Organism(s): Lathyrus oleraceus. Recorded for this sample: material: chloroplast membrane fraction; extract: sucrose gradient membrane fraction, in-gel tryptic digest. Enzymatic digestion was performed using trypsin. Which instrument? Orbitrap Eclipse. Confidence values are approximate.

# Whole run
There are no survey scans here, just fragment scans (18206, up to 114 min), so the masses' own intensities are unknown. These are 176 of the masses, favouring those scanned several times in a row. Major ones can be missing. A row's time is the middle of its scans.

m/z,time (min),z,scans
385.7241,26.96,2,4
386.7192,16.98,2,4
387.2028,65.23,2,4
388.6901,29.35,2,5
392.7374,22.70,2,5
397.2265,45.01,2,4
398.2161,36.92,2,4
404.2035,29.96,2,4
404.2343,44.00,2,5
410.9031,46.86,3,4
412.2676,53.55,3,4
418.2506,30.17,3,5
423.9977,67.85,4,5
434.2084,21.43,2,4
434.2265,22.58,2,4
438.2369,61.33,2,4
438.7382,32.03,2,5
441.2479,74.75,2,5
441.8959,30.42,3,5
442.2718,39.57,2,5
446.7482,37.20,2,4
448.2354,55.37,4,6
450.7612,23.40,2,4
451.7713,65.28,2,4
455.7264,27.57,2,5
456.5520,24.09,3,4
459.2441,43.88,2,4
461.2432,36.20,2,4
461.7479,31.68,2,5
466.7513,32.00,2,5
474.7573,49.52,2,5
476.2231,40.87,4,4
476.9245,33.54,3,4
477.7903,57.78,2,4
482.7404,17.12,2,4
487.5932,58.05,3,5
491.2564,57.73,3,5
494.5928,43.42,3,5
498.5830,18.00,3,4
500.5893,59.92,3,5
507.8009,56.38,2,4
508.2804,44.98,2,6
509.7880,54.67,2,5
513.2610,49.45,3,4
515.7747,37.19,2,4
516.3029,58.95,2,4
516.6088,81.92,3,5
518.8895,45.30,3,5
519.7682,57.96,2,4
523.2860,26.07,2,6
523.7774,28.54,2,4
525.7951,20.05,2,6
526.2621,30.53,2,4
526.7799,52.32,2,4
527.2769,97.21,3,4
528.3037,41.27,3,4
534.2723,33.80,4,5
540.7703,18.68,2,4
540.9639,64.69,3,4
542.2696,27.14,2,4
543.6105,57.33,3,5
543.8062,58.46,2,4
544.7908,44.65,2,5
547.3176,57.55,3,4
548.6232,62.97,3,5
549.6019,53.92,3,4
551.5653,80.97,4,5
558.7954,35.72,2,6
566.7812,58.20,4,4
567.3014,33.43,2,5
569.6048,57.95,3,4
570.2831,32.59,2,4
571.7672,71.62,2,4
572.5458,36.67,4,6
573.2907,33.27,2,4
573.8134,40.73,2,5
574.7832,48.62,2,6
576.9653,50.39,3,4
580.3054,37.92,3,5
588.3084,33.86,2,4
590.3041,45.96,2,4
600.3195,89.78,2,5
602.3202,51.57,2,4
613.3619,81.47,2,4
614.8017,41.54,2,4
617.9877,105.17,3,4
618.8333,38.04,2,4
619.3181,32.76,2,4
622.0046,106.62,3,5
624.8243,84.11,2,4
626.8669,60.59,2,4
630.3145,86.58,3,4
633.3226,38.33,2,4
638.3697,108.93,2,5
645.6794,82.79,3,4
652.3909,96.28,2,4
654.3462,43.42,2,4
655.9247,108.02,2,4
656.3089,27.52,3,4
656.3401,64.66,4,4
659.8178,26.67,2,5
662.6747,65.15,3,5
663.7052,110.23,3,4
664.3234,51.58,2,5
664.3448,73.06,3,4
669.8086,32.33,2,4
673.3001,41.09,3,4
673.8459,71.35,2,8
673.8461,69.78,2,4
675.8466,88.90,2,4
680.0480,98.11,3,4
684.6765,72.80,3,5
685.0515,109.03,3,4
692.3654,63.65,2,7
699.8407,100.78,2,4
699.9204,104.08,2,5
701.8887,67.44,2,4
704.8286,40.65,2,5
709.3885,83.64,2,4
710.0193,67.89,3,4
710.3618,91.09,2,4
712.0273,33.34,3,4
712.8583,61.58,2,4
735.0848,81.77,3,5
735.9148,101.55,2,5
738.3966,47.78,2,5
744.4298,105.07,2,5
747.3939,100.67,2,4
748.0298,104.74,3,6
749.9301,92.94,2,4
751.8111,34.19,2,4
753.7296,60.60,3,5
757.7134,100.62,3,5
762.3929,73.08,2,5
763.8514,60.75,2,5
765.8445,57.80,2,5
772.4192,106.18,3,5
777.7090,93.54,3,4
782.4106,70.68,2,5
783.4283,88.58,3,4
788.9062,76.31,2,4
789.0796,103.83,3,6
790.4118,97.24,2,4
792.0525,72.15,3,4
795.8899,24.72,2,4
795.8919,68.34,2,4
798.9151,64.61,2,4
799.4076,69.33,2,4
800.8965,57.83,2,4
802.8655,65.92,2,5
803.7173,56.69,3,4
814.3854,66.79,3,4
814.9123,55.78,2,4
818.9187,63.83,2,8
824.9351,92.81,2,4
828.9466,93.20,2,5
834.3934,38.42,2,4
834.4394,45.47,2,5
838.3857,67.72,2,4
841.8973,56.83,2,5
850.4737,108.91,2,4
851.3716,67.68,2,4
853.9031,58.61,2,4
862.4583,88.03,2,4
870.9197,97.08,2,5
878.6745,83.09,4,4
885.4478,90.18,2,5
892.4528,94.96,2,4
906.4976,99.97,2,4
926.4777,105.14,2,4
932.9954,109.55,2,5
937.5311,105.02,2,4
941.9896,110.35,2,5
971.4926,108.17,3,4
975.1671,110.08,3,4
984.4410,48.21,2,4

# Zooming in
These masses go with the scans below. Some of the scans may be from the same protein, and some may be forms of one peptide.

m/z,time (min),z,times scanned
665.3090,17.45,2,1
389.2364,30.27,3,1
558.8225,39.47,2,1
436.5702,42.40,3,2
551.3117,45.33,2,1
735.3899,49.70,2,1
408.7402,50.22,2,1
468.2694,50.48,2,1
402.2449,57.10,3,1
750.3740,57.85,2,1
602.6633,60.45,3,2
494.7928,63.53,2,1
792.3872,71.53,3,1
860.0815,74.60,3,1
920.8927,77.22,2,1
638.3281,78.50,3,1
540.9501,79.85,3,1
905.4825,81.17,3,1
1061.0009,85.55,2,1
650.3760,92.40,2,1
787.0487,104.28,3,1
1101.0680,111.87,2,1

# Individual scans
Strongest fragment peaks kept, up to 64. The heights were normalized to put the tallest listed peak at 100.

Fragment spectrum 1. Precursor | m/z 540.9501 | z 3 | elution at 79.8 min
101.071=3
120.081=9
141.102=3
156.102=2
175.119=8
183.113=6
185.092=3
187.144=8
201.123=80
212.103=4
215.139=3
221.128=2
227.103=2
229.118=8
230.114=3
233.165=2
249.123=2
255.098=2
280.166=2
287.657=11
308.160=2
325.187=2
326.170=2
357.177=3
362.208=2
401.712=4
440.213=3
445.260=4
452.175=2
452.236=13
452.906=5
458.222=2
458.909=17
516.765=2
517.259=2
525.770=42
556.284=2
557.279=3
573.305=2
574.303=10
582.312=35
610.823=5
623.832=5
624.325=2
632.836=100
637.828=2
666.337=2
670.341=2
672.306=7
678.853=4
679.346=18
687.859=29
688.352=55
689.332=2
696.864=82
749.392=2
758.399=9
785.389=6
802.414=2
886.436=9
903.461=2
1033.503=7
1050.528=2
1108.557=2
Top hit: DLQTLFTLDENRR (99%)
Assigned peaks: 632.836 y10++, 696.864 y11++, 201.123 a2, 688.352 y11-NH3++, 525.770 y8++, 582.312 y9++, 687.859 y11-H2O++, 452.236 y7++, 287.657 y4++, 574.303 y4, 120.081 imm. F, 886.436 y7-NH3, 229.118 b2, 187.144 int(TL-CO), 175.119 y1, 1033.503 y8-NH3, 672.306 y5-NH3, 785.389 y6-NH3, 623.832 y10-H2O++, 401.712 y6++, 445.260 y3, 212.103 int(QT-H2O), 101.071 imm. Q, 215.139 int(TL), 557.279 y4-NH3, 230.114 int(QT), 440.213 b4-H2O, 357.177 b3, 516.765 y8-H2O++, 689.332 y5, 903.461 y7, 517.259 y8-NH3++, 458.222 b4, 802.414 y6, 362.208 int(TLF), 221.128 int(FT-CO), 573.305 y9-H2O++, 1050.528 y8, 249.123 int(FT), 624.325 y10-NH3++

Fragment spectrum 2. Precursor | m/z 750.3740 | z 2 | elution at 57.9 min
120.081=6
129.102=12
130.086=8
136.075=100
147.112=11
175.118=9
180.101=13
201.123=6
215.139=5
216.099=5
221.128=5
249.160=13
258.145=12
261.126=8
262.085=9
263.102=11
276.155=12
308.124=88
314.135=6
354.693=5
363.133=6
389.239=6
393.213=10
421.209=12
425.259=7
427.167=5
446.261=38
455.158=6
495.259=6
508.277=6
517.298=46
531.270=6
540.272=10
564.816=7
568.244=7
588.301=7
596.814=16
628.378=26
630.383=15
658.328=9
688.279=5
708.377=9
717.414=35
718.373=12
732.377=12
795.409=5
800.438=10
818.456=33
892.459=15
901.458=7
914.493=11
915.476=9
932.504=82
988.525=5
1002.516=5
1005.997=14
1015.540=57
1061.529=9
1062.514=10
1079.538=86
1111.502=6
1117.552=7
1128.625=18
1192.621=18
Top hit: SGYIM(+15.99)NTSIAGLEK (99%)
Assigned peaks: 136.075 imm. Y, 308.124 b3, 1079.538 y10, 932.504 y9, 1015.540 y10-CH4SO, 517.298 y5, 446.261 y4, 717.414 y7, 818.456 y8, 1128.625 y11-CH4SO, 1192.621 y11, 596.814 y11++, 630.383 y6, 258.145 y2-H2O, 276.155 y2, 129.102 y1-H2O, 421.209 b4, 718.373 precursor-CH4SO++, 914.493 y9-H2O, 147.112 y1, 540.272 y10++, 393.213 a4, 1062.514 y10-NH3, 915.476 y9-NH3, 262.085 int(M(+15.99)N), 1061.529 y10-H2O, 261.126 int(IM(+15.99)), 130.086 y1-NH3, 564.816 y11-CH4SO++, 568.244 b5, 588.301 y11-NH3++, 531.270 y10-H2O++, 363.133 int(M(+15.99)NT), 1111.502 b11, 201.123 int(SI), 389.239 y3, 508.277 y10-CH4SO++, 216.099 int(NT)

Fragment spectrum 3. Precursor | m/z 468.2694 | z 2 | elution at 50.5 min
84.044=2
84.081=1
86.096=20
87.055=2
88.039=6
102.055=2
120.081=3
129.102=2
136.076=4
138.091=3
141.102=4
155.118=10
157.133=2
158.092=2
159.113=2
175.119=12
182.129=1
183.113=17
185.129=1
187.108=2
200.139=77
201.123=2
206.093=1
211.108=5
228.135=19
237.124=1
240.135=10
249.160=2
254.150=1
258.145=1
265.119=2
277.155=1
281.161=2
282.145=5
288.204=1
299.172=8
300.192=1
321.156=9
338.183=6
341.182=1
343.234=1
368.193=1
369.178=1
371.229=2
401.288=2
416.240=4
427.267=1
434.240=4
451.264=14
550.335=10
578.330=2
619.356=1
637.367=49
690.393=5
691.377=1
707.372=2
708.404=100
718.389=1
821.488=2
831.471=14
Top hit: NLASVIYR (99%)
Assigned peaks: 708.404 y6, 200.139 a2, 637.367 y5, 86.096 imm. L/I, 228.135 b2, 451.264 y3, 175.119 y1, 240.135 int(ASV-H2O), 550.335 y4, 321.156 y2-NH3, 299.172 b3, 338.183 y2, 211.108 b2-NH3, 690.393 y6-H2O, 282.145 b3-NH3, 136.076 imm. Y, 434.240 y3-NH3, 158.092 y1-NH3, 821.488 y7, 157.133 int(LA-CO), 371.229 int(LASV), 159.113 int(SV-CO), 281.161 b3-H2O, 249.160 int(IY-CO), 87.055 a1, 187.108 int(SV), 258.145 int(ASV), 368.193 b4-H2O, 185.129 int(LA), 300.192 int(SVI), 369.178 b4-NH3, 691.377 y6-NH3, 277.155 int(IY), 619.356 y5-H2O

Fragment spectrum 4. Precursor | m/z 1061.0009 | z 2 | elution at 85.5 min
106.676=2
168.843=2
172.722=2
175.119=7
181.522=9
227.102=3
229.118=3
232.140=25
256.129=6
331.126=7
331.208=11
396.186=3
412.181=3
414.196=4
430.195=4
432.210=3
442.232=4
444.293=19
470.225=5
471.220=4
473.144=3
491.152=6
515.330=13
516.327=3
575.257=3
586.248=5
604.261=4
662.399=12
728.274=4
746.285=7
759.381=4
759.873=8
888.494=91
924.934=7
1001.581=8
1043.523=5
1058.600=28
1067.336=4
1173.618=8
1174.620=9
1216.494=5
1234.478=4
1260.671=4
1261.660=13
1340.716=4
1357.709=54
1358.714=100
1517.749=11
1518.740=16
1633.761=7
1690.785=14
Top hit: SSVGTGDC(+57.02)PSDGLPEFALVGR (99%)
Assigned peaks: 888.494 y8, 1357.709 y13, 1058.600 y10, 232.140 y2, 444.293 y4, 1518.740 y14 iso1, 515.330 y5, 662.399 y6, 1517.749 y14, 331.208 y3, 1174.620 y11 iso1, 1173.618 y11, 1001.581 y9, 175.119 y1, 331.126 int(GTGD), 746.285 b8-H2O, 256.129 b3-H2O, 470.225 int(PSDGL), 586.248 b7-H2O, 1260.671 y12, 604.261 b7, 471.220 b6-H2O, 759.381 y14++, 414.196 b5-H2O, 432.210 b5, 227.102 int(PE)

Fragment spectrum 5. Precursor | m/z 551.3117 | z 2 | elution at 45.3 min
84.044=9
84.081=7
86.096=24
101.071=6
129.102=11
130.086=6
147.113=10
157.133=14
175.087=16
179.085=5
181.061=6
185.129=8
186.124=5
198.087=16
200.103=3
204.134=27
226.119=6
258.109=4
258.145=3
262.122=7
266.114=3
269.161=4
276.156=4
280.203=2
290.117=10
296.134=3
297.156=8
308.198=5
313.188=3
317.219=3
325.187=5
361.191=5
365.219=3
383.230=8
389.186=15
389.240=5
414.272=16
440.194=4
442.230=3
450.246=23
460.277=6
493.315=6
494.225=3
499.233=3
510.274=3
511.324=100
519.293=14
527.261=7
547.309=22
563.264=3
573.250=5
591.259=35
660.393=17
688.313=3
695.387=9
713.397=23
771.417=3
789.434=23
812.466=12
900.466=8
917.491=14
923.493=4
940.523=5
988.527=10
Top hit: LAQEISALEK (99%)
Assigned peaks: 86.096 imm. L/I, 450.246 y8-H2O++, 789.434 y7, 547.309 y5, 660.393 y6, 157.133 a2, 917.491 y8, 129.102 y1-H2O, 988.527 y9, 147.113 y1, 84.044 imm. E-H2O, 900.466 y8-NH3, 185.129 b2, 84.081 imm. K-NH3, 101.071 imm. Q, 130.086 y1-NH3, 460.277 y4, 389.240 y3, 276.156 y2, 313.188 b3, 442.230 b4, 258.145 y2-H2O

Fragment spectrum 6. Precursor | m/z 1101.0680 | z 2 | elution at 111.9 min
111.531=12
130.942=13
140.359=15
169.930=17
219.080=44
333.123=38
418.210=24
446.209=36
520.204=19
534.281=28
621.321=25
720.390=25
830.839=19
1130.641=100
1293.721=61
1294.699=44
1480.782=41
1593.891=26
Top hit: M(+15.99)ANIYLWYPLSIVSGGTTAK (90%)
Assigned peaks: 1130.641 y12, 219.080 b2, 333.123 b3, 446.209 b4, 720.390 y8, 621.321 y7, 418.210 a4

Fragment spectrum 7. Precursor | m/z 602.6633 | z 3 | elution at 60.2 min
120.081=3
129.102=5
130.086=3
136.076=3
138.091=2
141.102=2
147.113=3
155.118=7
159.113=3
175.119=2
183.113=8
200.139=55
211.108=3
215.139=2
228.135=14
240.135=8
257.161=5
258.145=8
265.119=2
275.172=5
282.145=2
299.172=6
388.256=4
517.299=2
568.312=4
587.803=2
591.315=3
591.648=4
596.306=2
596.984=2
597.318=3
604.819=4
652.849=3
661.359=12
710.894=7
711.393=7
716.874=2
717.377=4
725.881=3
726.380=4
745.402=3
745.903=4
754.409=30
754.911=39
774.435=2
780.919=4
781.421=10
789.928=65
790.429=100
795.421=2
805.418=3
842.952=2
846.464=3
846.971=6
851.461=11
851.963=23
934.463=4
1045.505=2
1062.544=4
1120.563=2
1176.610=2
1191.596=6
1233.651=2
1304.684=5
Top hit: NLASVIYRDEKEIQK (99%)
Assigned peaks: 790.429 y13++ iso1, 789.928 y13++, 200.139 a2, 754.911 y12++ iso1, 754.409 y12++, 228.135 b2, 661.359 y10++, 781.421 y13-NH3++, 258.145 y2-NH3, 711.393 y11++ iso1, 710.894 y11++, 1191.596 y9-NH3, 846.971 y14++ iso1, 299.172 b3, 275.172 y2, 129.102 y1-H2O, 1304.684 y10-NH3, 257.161 y2-H2O, 780.919 y13-H2O++, 745.903 y12-NH3++, 388.256 y3, 604.819 y9++, 147.113 y1, 597.318 precursor-NH3+++ iso1, 652.849 y10-NH3++, 846.464 y14++, 211.108 b2-NH3, 136.076 imm. Y, 745.402 y12-H2O++, 130.086 y1-NH3, 282.145 b3-NH3, 596.306 y9-NH3++, 517.299 y4, 774.435 y6, 138.091 y2++, 596.984 precursor-NH3+++

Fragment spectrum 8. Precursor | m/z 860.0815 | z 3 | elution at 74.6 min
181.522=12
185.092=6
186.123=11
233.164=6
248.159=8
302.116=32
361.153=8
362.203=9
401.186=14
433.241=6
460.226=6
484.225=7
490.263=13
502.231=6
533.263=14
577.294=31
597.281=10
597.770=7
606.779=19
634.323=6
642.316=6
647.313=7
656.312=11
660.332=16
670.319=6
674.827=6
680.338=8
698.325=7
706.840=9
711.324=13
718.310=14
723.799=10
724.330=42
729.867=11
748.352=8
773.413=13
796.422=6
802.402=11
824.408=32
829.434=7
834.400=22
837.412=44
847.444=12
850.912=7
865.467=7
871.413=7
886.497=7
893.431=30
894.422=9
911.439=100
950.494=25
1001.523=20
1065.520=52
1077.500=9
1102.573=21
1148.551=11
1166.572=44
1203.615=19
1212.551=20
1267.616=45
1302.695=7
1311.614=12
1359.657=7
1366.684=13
Top hit: NVM(+31.99)VHNLSPGMVTTDLLM(+15.99)SGANTK (55%) or NVMVHNLSPGM(+31.99)VTTDLLM(+15.99)SGANTK (25%)
Assigned peaks, assuming the first: 1065.520 y10, 1267.616 y12, 1166.572 y11, 837.412 y8, 724.330 y7, 577.294 y6, 950.494 y9, 1102.573 y11-CH4SO, 1212.551 b11, 1001.523 y10-CH4SO, 1203.615 y12-CH4SO, 606.779 b11++, 660.332 y7-CH4SO, 533.263 y10++, 490.263 y5, 1366.684 y13, 773.413 y8-CH4SO, 1311.614 b12, 656.312 b12++, 186.123 a2, 1148.551 y11-H2O, 362.203 y3, 706.840 b13++, 248.159 y2, 748.352 b14-H2O++, 871.413 b16++, 886.497 y9-CH4SO, 647.313 b12-H2O++, 1302.695 y13-CH4SO, 698.325 b13-NH3++, 597.770 b11-H2O++, 433.241 y4, 185.092 int(SP)

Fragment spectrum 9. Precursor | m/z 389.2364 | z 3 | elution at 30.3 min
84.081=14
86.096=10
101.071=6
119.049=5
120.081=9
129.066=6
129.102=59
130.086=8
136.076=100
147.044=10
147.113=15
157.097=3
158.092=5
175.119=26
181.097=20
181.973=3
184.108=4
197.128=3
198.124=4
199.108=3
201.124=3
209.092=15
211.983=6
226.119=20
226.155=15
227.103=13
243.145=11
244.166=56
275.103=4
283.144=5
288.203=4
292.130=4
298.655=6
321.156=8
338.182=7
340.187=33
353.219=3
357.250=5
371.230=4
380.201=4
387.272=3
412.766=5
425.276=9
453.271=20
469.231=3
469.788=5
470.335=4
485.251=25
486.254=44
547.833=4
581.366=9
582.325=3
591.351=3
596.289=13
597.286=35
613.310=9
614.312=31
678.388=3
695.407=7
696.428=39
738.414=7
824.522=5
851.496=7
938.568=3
Top hit: AGVNKPELLPK (99%)
Assigned peaks: 129.102 y1-H2O, 244.166 y2, 696.428 y6, 340.187 int(PEL), 453.271 int(PELL), 147.113 y1, 226.155 y2-H2O, 84.081 imm. K-NH3, 86.096 imm. L/I, 581.366 y5-H2O, 130.086 y1-NH3, 101.071 a2, 129.066 b2, 357.250 y3, 469.788 y8++, 824.522 y7, 412.766 y7++, 547.833 y10++, 470.335 y4, 938.568 y8

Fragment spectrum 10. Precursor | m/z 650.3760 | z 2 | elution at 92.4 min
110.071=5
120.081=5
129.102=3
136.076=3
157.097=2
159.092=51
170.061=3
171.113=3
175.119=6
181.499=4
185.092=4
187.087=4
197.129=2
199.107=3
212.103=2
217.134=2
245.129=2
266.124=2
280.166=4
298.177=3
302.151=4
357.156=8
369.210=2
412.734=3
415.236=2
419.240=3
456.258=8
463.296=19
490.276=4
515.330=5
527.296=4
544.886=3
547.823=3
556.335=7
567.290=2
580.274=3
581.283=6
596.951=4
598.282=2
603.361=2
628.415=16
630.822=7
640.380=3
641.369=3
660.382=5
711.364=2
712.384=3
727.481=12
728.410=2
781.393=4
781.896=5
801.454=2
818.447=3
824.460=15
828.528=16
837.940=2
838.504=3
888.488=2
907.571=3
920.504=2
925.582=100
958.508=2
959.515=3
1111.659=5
Top hit: STWPTVLQVLR (99%)
Assigned peaks: 925.582 y8, 159.092 imm. W, 463.296 y8++, 828.528 y7, 628.415 y5, 727.481 y6, 357.156 b3-H2O, 556.335 y9++, 175.119 y1, 515.330 y4, 1111.659 y9, 280.166 int(PTV-H2O), 641.369 precursor-H2O++, 907.571 y8-H2O, 171.113 int(PT-CO), 547.823 y9-NH3++, 199.107 int(PT), 298.177 int(PTV)
Probable co-eluting peptide: DPNATVIM(+15.99)LGTGTGIAPFR/3 at m/z 649.67, with 419.240 y3, 490.276 y4, 598.282 b6, 603.361 y5, 660.382 y6, 711.364 b7, 818.447 y8

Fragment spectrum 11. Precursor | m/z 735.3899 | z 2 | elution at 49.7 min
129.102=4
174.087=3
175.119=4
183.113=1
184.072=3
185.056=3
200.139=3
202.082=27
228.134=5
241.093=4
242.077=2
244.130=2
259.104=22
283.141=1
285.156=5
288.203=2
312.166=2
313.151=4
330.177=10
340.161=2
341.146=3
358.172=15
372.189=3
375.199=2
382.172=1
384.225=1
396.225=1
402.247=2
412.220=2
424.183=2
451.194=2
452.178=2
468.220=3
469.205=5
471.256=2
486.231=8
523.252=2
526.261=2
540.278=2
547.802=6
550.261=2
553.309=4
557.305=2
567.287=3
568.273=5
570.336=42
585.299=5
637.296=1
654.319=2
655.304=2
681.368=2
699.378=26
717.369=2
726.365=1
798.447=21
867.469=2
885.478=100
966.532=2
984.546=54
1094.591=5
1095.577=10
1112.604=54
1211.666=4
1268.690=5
Top hit: NSGVQVSVEPANIR (99%)
Assigned peaks: 885.478 y8, 1112.604 y10, 984.546 y9, 570.336 y5, 202.082 b2, 699.378 y6, 259.104 b3, 798.447 y7, 358.172 b4, 330.177 a4, 1095.577 y10-NH3, 486.231 b5, 547.802 y10-H2O++, 585.299 b6, 469.205 b5-NH3, 228.134 int(VQ), 1268.690 y12, 568.273 b6-NH3, 285.156 int(GVQ), 1094.591 y10-H2O, 241.093 b3-H2O, 553.309 y5-NH3, 175.119 y1, 1211.666 y11, 567.287 b6-H2O, 341.146 b4-NH3, 372.189 int(SGVQ), 174.087 a2, 185.056 b2-NH3, 468.220 b5-H2O, 184.072 b2-H2O, 200.139 int(VQ-CO), 557.305 a6, 340.161 b4-H2O, 681.368 y6-H2O, 867.469 y8-H2O, 244.130 int(SGV), 288.203 y2, 242.077 b3-NH3, 654.319 b7-H2O, 655.304 b7-NH3, 966.532 y9-H2O, 402.247 y3, 396.225 int(PANI), 283.141 int(PAN), 384.225 int(GVQV)

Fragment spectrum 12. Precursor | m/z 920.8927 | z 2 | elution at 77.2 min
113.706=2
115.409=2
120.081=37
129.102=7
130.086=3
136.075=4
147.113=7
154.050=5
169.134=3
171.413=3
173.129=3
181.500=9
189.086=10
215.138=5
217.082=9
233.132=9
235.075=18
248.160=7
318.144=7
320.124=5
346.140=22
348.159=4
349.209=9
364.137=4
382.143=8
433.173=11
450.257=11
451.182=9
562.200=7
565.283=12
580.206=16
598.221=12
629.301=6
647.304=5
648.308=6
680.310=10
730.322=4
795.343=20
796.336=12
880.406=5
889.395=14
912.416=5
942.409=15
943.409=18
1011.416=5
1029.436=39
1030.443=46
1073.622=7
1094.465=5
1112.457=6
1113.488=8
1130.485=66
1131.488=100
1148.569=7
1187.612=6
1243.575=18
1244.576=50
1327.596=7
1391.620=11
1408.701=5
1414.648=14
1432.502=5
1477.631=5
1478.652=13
Top hit: DTFSM(+15.99)ITSFDDDTTTK (99%)
Assigned peaks: 1130.485 y10, 1030.443 y9 iso1, 1029.436 y9, 120.081 imm. F, 346.140 b3-H2O, 795.343 y7, 235.075 int(SM(+15.99)), 943.409 y8 iso1, 1243.575 y11, 580.206 b5-H2O, 942.409 y8, 565.283 y5, 598.221 b5, 433.173 b4-H2O, 450.257 y4, 189.086 a2, 680.310 y6, 349.209 y3, 217.082 b2, 451.182 b4, 382.143 int(FSM(+15.99)), 248.160 y2, 147.113 y1, 129.102 y1-H2O, 215.138 int(IT), 647.304 b6-CH4SO, 1477.631 y13, 348.159 int(SM(+15.99)I), 730.322 y13-H2O++, 130.086 y1-NH3

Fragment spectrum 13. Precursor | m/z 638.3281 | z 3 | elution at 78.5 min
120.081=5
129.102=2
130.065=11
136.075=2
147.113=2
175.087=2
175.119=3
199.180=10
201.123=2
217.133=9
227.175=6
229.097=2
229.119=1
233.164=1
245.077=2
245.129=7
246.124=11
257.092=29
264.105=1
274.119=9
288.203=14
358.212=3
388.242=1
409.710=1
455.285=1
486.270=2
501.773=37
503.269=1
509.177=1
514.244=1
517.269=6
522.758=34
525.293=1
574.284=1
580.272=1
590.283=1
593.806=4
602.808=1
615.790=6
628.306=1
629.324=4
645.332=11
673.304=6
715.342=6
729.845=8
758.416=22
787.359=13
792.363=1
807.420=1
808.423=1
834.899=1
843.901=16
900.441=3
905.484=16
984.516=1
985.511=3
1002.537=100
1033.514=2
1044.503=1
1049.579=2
Top hit: LLLDLDADPEISDDRGR (99%)
Assigned peaks: 522.758 y9++, 843.901 y15++, 787.359 y14++, 199.180 a2, 729.845 y13++, 615.790 y11++, 227.175 b2, 673.304 y12++, 175.119 y1, 900.441 y16++, 1044.503 y9, 503.269 y4, 834.899 y15-H2O++, 514.244 y9-NH3++, 388.242 y3, 455.285 b4, 409.710 y7++, 580.272 y10++

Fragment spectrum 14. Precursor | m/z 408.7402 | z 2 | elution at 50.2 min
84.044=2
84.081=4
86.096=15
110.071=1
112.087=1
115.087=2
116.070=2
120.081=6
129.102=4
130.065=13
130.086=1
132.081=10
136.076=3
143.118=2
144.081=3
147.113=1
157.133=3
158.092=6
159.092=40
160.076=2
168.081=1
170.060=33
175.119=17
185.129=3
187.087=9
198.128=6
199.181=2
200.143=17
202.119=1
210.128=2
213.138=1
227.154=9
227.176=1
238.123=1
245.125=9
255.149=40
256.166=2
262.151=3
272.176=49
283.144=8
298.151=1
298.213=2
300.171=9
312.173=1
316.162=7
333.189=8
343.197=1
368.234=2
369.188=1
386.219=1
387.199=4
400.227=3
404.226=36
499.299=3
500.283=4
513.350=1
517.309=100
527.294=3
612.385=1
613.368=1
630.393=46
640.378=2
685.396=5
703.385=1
Top hit: WLLAASR (99%)
Assigned peaks: 517.309 y5, 272.176 a2, 630.393 y6, 159.092 imm. W, 404.226 y4, 175.119 y1, 86.096 imm. L/I, 245.125 y2-NH3, 300.171 b2, 333.189 y3, 316.162 y3-NH3, 158.092 y1-NH3, 387.199 y4-NH3, 500.283 y5-NH3, 185.129 int(LA), 499.299 y5-H2O, 262.151 y2, 400.227 precursor-NH3++, 157.133 int(LA-CO), 199.181 int(LL-CO), 256.166 int(LAA), 298.213 int(LLA), 112.087 imm. R-NH3, 386.219 y4-H2O, 612.385 y6-H2O, 613.368 y6-NH3, 343.197 int(LAAS), 227.176 int(LL)

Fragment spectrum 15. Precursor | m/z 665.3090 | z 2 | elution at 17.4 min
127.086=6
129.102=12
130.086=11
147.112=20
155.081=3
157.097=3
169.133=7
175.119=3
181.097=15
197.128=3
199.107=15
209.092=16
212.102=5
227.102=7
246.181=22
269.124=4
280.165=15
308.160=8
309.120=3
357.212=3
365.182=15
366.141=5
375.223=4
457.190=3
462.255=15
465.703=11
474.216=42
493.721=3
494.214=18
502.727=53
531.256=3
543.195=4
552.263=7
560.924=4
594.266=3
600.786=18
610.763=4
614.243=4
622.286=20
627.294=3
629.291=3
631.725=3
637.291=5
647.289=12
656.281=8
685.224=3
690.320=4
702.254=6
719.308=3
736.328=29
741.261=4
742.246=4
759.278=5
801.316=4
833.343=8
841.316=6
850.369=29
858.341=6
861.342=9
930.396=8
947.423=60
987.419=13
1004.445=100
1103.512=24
Top hit: EPVGPNNC(+57.02)SEVK (99%)
Assigned peaks: 1004.445 y9, 947.423 y8, 502.727 y9++, 474.216 y8++, 850.369 y7, 736.328 y6, 1103.512 y10, 246.181 y2, 147.112 y1, 622.286 y5, 494.214 y9-NH3++, 600.786 y11++, 209.092 b2-H2O, 365.182 b4-H2O, 199.107 a2, 462.255 y4, 987.419 y9-NH3, 129.102 y1-H2O, 465.703 y8-NH3++, 130.086 y1-NH3, 833.343 y7-NH3, 930.396 y8-NH3, 308.160 b3-H2O, 552.263 y10++, 169.133 int(PV-CO), 227.102 b2, 127.086 int(GP-CO), 702.254 int(PNNC(+57.02)SE), 212.102 int(PN), 375.223 y3, 269.124 int(GPN), 690.320 b7-H2O, 357.212 y3-H2O, 719.308 y6-NH3, 155.081 int(GP), 493.721 y9-H2O++, 157.097 int(VG), 197.128 int(PV)

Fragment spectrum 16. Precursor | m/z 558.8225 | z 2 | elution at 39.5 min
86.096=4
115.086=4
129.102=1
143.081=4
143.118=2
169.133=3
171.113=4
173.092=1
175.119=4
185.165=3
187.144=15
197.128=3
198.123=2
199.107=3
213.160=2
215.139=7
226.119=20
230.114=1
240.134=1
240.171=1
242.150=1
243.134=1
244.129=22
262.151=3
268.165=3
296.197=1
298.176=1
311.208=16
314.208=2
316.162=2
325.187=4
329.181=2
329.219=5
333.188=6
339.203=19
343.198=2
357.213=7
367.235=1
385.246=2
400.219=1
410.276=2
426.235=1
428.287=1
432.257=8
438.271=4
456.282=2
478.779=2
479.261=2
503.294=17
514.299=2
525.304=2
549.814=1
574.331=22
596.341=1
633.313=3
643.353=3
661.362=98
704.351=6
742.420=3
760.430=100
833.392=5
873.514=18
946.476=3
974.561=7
Top hit: AATIVSAAVASR (99%)
Assigned peaks: 760.430 y8, 661.362 y7, 244.129 b3, 574.331 y6, 226.119 b3-H2O, 339.203 b4-H2O, 873.514 y9, 503.294 y5, 187.144 int(TI-CO), 432.257 y4, 357.213 b4, 974.561 y10, 215.139 int(TI), 333.188 y3, 329.219 a4, 86.096 imm. L/I, 171.113 int(AV), 438.271 b5-H2O, 115.086 a2, 175.119 y1, 143.081 b2, 197.128 int(TI-H2O), 742.420 y8-H2O, 643.353 y7-H2O, 185.165 int(IV-CO), 262.151 y2, 143.118 int(AV-CO), 329.181 int(VSAA), 316.162 y3-NH3, 385.246 int(ATIV), 314.208 int(TIV), 525.304 b6-H2O, 456.282 b5, 213.160 int(IV), 514.299 y11-H2O++, 478.779 y10-H2O++, 596.341 b7-H2O, 428.287 a5, 549.814 precursor-H2O++, 173.092 int(AT), 296.197 int(TIV-H2O), 242.150 int(AAV), 230.114 int(SAA)

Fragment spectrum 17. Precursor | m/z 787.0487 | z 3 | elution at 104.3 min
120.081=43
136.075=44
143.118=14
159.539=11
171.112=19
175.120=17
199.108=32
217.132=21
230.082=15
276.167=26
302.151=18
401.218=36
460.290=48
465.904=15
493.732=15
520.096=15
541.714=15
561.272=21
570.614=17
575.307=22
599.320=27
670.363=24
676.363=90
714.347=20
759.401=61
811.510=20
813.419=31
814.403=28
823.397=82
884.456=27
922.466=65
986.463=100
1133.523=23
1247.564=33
Top hit: VDPTPFGVAVENFYM(+15.99)TDAITR (99%)
Assigned peaks: 986.463 y8, 676.363 y6, 823.397 y7, 922.466 y8-CH4SO, 759.401 y7-CH4SO, 460.290 y4, 136.075 imm. Y, 120.081 imm. F, 401.218 int(PFGV), 1247.564 y10, 199.108 int(PT), 813.419 b8, 814.403 y14-H2O++, 599.320 int(PTPFGV), 884.456 b9, 276.167 y2, 1133.523 y9, 575.307 y5, 714.347 b7, 171.112 int(VA), 302.151 int(PFG), 175.120 y1, 493.732 y8++, 143.118 int(VA-CO)

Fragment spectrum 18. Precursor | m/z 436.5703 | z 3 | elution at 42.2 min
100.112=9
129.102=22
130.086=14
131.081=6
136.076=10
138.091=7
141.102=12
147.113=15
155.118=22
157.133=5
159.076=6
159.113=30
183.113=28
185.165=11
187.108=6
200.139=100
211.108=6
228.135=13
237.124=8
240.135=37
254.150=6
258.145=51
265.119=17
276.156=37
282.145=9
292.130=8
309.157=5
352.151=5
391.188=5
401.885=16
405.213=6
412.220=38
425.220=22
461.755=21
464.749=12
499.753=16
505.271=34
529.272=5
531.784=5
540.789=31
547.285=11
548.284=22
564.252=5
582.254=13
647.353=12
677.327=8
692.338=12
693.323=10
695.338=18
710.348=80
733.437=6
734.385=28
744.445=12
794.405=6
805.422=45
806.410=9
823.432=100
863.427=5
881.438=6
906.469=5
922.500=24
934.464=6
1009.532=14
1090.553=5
Against scan 3, this peptide measures about 372.16 Da heavier. Shared peaks include scan 3's b2. Shifted by that mass: scan 3's y1 to 547.285 (y4 here), y2 to 710.348 (y5 here), y3 to 823.432 (y6 here), y4 to 922.500 (y7 here), y5 to 1009.532 (y8 here).
Top hit: NLASVIYRDEK (99%)
Assigned peaks: 823.432 y6, 200.139 a2, 710.348 y5, 258.145 y2-H2O, 805.422 y6-H2O, 412.220 y6++, 276.156 y2, 505.271 y8++, 540.789 y9++, 159.113 int(SV-CO), 922.500 y7, 129.102 y1-H2O, 548.284 int(IYRD), 461.755 y7++, 147.113 y1, 1009.532 y8, 130.086 y1-NH3, 228.135 b2, 692.338 y5-H2O, 547.285 y4, 693.323 y5-NH3, 136.076 imm. Y, 282.145 b3-NH3, 806.410 y6-NH3, 159.076 int(AS), 131.081 int(AS-CO), 187.108 int(SV), 211.108 b2-NH3, 529.272 y4-H2O, 391.188 y3, 531.784 y9-H2O++

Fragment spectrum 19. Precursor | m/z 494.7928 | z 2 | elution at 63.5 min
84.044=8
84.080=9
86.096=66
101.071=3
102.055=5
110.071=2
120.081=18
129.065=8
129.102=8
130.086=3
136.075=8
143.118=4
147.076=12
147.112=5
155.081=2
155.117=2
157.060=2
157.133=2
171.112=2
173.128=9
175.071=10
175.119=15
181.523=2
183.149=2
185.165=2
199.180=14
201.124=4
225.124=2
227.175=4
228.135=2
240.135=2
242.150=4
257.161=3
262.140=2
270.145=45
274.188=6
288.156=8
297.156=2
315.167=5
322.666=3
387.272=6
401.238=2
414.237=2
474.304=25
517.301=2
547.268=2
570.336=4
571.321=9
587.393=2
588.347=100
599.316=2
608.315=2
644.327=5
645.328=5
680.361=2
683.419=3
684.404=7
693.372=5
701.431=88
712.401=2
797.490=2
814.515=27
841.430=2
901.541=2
Top hit: SSLLNSIVR (80%) or SSLINSLVR (15%)
Assigned peaks, assuming the first: 588.347 y5, 701.431 y6, 86.096 imm. L/I, 270.145 b3-H2O, 814.515 y7, 474.304 y4, 175.119 y1, 199.180 int(LL-CO), 147.076 a2, 175.071 b2, 173.128 int(SL-CO), 571.321 y5-NH3, 288.156 b3, 684.404 y6-NH3, 274.188 y2, 387.272 y3, 315.167 int(LNS), 201.124 int(SL), 227.175 int(LL), 570.336 y5-H2O, 683.419 y6-H2O, 257.161 y2-NH3, 157.060 b2-H2O, 401.238 b4, 228.135 int(LN), 414.237 int(NSIV), 297.156 int(LNS-H2O), 901.541 y8, 797.490 y7-NH3

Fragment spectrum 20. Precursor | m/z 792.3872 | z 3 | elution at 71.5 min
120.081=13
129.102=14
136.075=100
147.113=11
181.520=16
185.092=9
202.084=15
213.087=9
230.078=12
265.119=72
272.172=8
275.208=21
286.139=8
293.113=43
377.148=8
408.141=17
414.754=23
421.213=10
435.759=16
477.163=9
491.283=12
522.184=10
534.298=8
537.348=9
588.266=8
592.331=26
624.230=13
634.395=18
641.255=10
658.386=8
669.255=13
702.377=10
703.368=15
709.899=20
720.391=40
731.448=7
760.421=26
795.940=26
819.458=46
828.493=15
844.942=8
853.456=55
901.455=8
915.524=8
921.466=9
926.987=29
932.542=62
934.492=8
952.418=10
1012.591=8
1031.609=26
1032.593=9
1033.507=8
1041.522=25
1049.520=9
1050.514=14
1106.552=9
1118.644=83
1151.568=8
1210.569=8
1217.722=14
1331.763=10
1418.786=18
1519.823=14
Top hit: unidentified
Part of the spectrum fits: YEDNFDATSNVSVLVQTTDKK/3 at m/z 792.05, with 147.113 y1, 275.208 y2, 293.113 b2, 408.141 b3, 491.283 y4, 522.184 b4, 592.331 y5, 669.255 b5, 720.391 y6, 819.458 y7, 932.542 y8, 1031.609 y9, 1118.644 y10, 1418.786 y13, 1519.823 y14

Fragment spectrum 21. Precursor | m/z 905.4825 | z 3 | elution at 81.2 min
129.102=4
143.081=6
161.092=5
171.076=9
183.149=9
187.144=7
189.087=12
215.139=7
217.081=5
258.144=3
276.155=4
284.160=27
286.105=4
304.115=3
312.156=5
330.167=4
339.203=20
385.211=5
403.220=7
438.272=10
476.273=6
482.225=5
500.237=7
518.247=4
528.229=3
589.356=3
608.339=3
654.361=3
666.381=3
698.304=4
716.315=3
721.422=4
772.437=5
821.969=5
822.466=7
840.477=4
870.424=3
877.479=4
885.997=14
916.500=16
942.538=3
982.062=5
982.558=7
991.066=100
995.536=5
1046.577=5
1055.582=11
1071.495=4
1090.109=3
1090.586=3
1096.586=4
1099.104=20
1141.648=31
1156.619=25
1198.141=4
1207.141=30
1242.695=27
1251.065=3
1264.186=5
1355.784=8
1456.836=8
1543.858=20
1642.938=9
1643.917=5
Top hit: STLTDSEPIQVSTITPKPETLSLEK (99%)
Assigned peaks: 991.066 y18++, 1141.648 y10, 1207.141 y22++, 284.160 b3-H2O, 1242.695 y11, 1156.619 y21++, 1543.858 y14, 1099.104 y20++, 339.203 int(PIQ), 916.500 y8, 885.997 y16++, 189.087 b2, 1055.582 y19++, 438.272 int(PIQV), 1642.938 y15, 171.076 b2-H2O, 1355.784 y12, 1456.836 y13, 500.237 b5-H2O, 403.220 b4, 215.139 int(TL), 982.558 y18-NH3++, 187.144 int(TL-CO), 822.466 y15++ iso1, 476.273 y4, 385.211 b4-H2O, 312.156 int(LTD-H2O), 217.081 int(TD), 772.437 y14++, 161.092 a2, 982.062 y18-H2O++, 821.969 y15++, 1046.577 y19-H2O++, 518.247 b5, 1198.141 y22-H2O++, 877.479 y16-NH3++, 276.155 y2, 330.167 int(LTD), 286.105 int(TDS-H2O), 129.102 y1-H2O, 258.144 y2-H2O, 716.315 b7-H2O, 942.538 y17++, 1090.586 y20-NH3++, 666.381 int(PKPETL), 304.115 int(TDS), 589.356 y5

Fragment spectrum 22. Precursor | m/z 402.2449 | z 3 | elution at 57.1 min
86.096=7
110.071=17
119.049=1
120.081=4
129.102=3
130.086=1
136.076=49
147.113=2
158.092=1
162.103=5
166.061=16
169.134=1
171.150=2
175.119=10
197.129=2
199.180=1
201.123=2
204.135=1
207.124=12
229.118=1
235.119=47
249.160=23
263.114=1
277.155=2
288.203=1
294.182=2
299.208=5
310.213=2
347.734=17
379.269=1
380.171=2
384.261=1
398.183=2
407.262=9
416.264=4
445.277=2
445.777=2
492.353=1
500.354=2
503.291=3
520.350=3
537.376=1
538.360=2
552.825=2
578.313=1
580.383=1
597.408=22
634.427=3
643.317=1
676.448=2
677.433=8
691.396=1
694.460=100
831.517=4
Top hit: LYPHPPVLIR (99%)
Assigned peaks: 694.460 y6, 136.076 imm. Y, 235.119 int(PH), 249.160 a2, 597.408 y5, 110.071 imm. H, 347.734 y6++, 207.124 int(PH-CO), 175.119 y1, 407.262 int(PPVL), 677.433 y6-NH3, 86.096 imm. L/I, 299.208 y5++, 416.264 y7++, 831.517 y7, 520.350 int(PPVLI), 294.182 int(PPV), 500.354 y4, 398.183 int(YPH), 310.213 int(PVL), 197.129 int(PV), 277.155 b2, 288.203 y2, 169.134 int(PV-CO), 158.092 y1-NH3, 580.383 y5-NH3, 384.261 y3-NH3

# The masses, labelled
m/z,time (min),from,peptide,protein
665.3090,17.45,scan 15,EPVGPNNC(+57.02)SEVK,TPM domain-containing protein (A0A9D5A330)
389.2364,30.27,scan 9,AGVNKPELLPK,TPM domain-containing protein (A0A9D5A330)
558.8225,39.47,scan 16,AATIVSAAVASR,Uncharacterized protein (A0A9D5ABA5)
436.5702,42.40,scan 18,NLASVIYRDEK,Protein hhl1 (A0A9D4WT78)
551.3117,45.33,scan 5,LAQEISALEK,TPM domain-containing protein (A0A9D5A330)
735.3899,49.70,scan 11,NSGVQVSVEPANIR,Uncharacterized protein (A0A9D5ABA5)
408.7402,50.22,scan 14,WLLAASR,rps7
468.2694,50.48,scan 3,NLASVIYR,Protein hhl1 (A0A9D4WT78)
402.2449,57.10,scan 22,LYPHPPVLIR,Uncharacterized protein (A0A9D5A360)
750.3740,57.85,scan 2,SGYIM(+15.99)NTSIAGLEK,"NADH dehydrogenase [ubiquinone] iron-sulfur protein 1, mitochondrial (A0A9D4WSZ6)"
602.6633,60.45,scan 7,NLASVIYRDEKEIQK,Protein hhl1 (A0A9D4WT78)
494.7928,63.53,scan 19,SSLLNSIVR (I or L uncertain),EngB-type G domain-containing protein (A0A9D5AF42)
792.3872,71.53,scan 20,unlabelled,-
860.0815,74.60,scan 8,NVM(+31.99)VHNLSPGMVTTDLLM(+15.99)SGANTK (site uncertain),chlorophyll(ide) b reductase (A0A9D5AQL5)
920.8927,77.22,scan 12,DTFSM(+15.99)ITSFDDDTTTK,Protein hhl1 (A0A9D4WT78)
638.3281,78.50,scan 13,LLLDLDADPEISDDRGR,Chromo domain-containing protein (A0A9D4ZWE5)
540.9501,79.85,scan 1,DLQTLFTLDENRR,Uncharacterized protein (A0A9D5ABA5)
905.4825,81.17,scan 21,STLTDSEPIQVSTITPKPETLSLEK,EngB-type G domain-containing protein (A0A9D5AF42)
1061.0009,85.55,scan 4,SSVGTGDC(+57.02)PSDGLPEFALVGR,EngB-type G domain-containing protein (A0A9D5AF42)
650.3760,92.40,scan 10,STWPTVLQVLR,Variant 2 (A0A9D4Y6L2)
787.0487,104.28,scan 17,VDPTPFGVAVENFYM(+15.99)TDAITR,"NADH dehydrogenase [ubiquinone] iron-sulfur protein 1, mitochondrial (A0A9D4WSZ6)"
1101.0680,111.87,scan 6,M(+15.99)ANIYLWYPLSIVSGGTTAK,Protein hhl1 (A0A9D4WT78)

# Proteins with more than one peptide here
- Scans 1, 11 and 16: 3 peptides of Uncharacterized protein (KIW84_066526, A0A9D5ABA5). These scans cover residues 91-103, 255-268 and 318-329 of its 426 residues.
- Scans 2 and 17: 2 peptides of NADH dehydrogenase [ubiquinone] iron-sulfur protein 1, mitochondrial (KIW84_053522, A0A9D4WSZ6). These scans cover residues 425-438 and 712-732 of its 747 residues.
- Scans 3, 6, 7, 12 and 18: 5 peptides of Protein hhl1 (KIW84_052824, A0A9D4WT78). These scans cover residues 89-108, 130-144 and 205-220 of its 237 residues.
- Scans 4, 19 and 21: 3 peptides of EngB-type G domain-containing protein (KIW84_050803, A0A9D5AF42). These scans cover residues 38-62, 103-123 and 129-137 of its 298 residues.
- Scans 5, 9 and 15: 3 peptides of TPM domain-containing protein (KIW84_061990, A0A9D5A330). These scans cover residues 96-106, 126-135 and 231-242 of its 242 residues.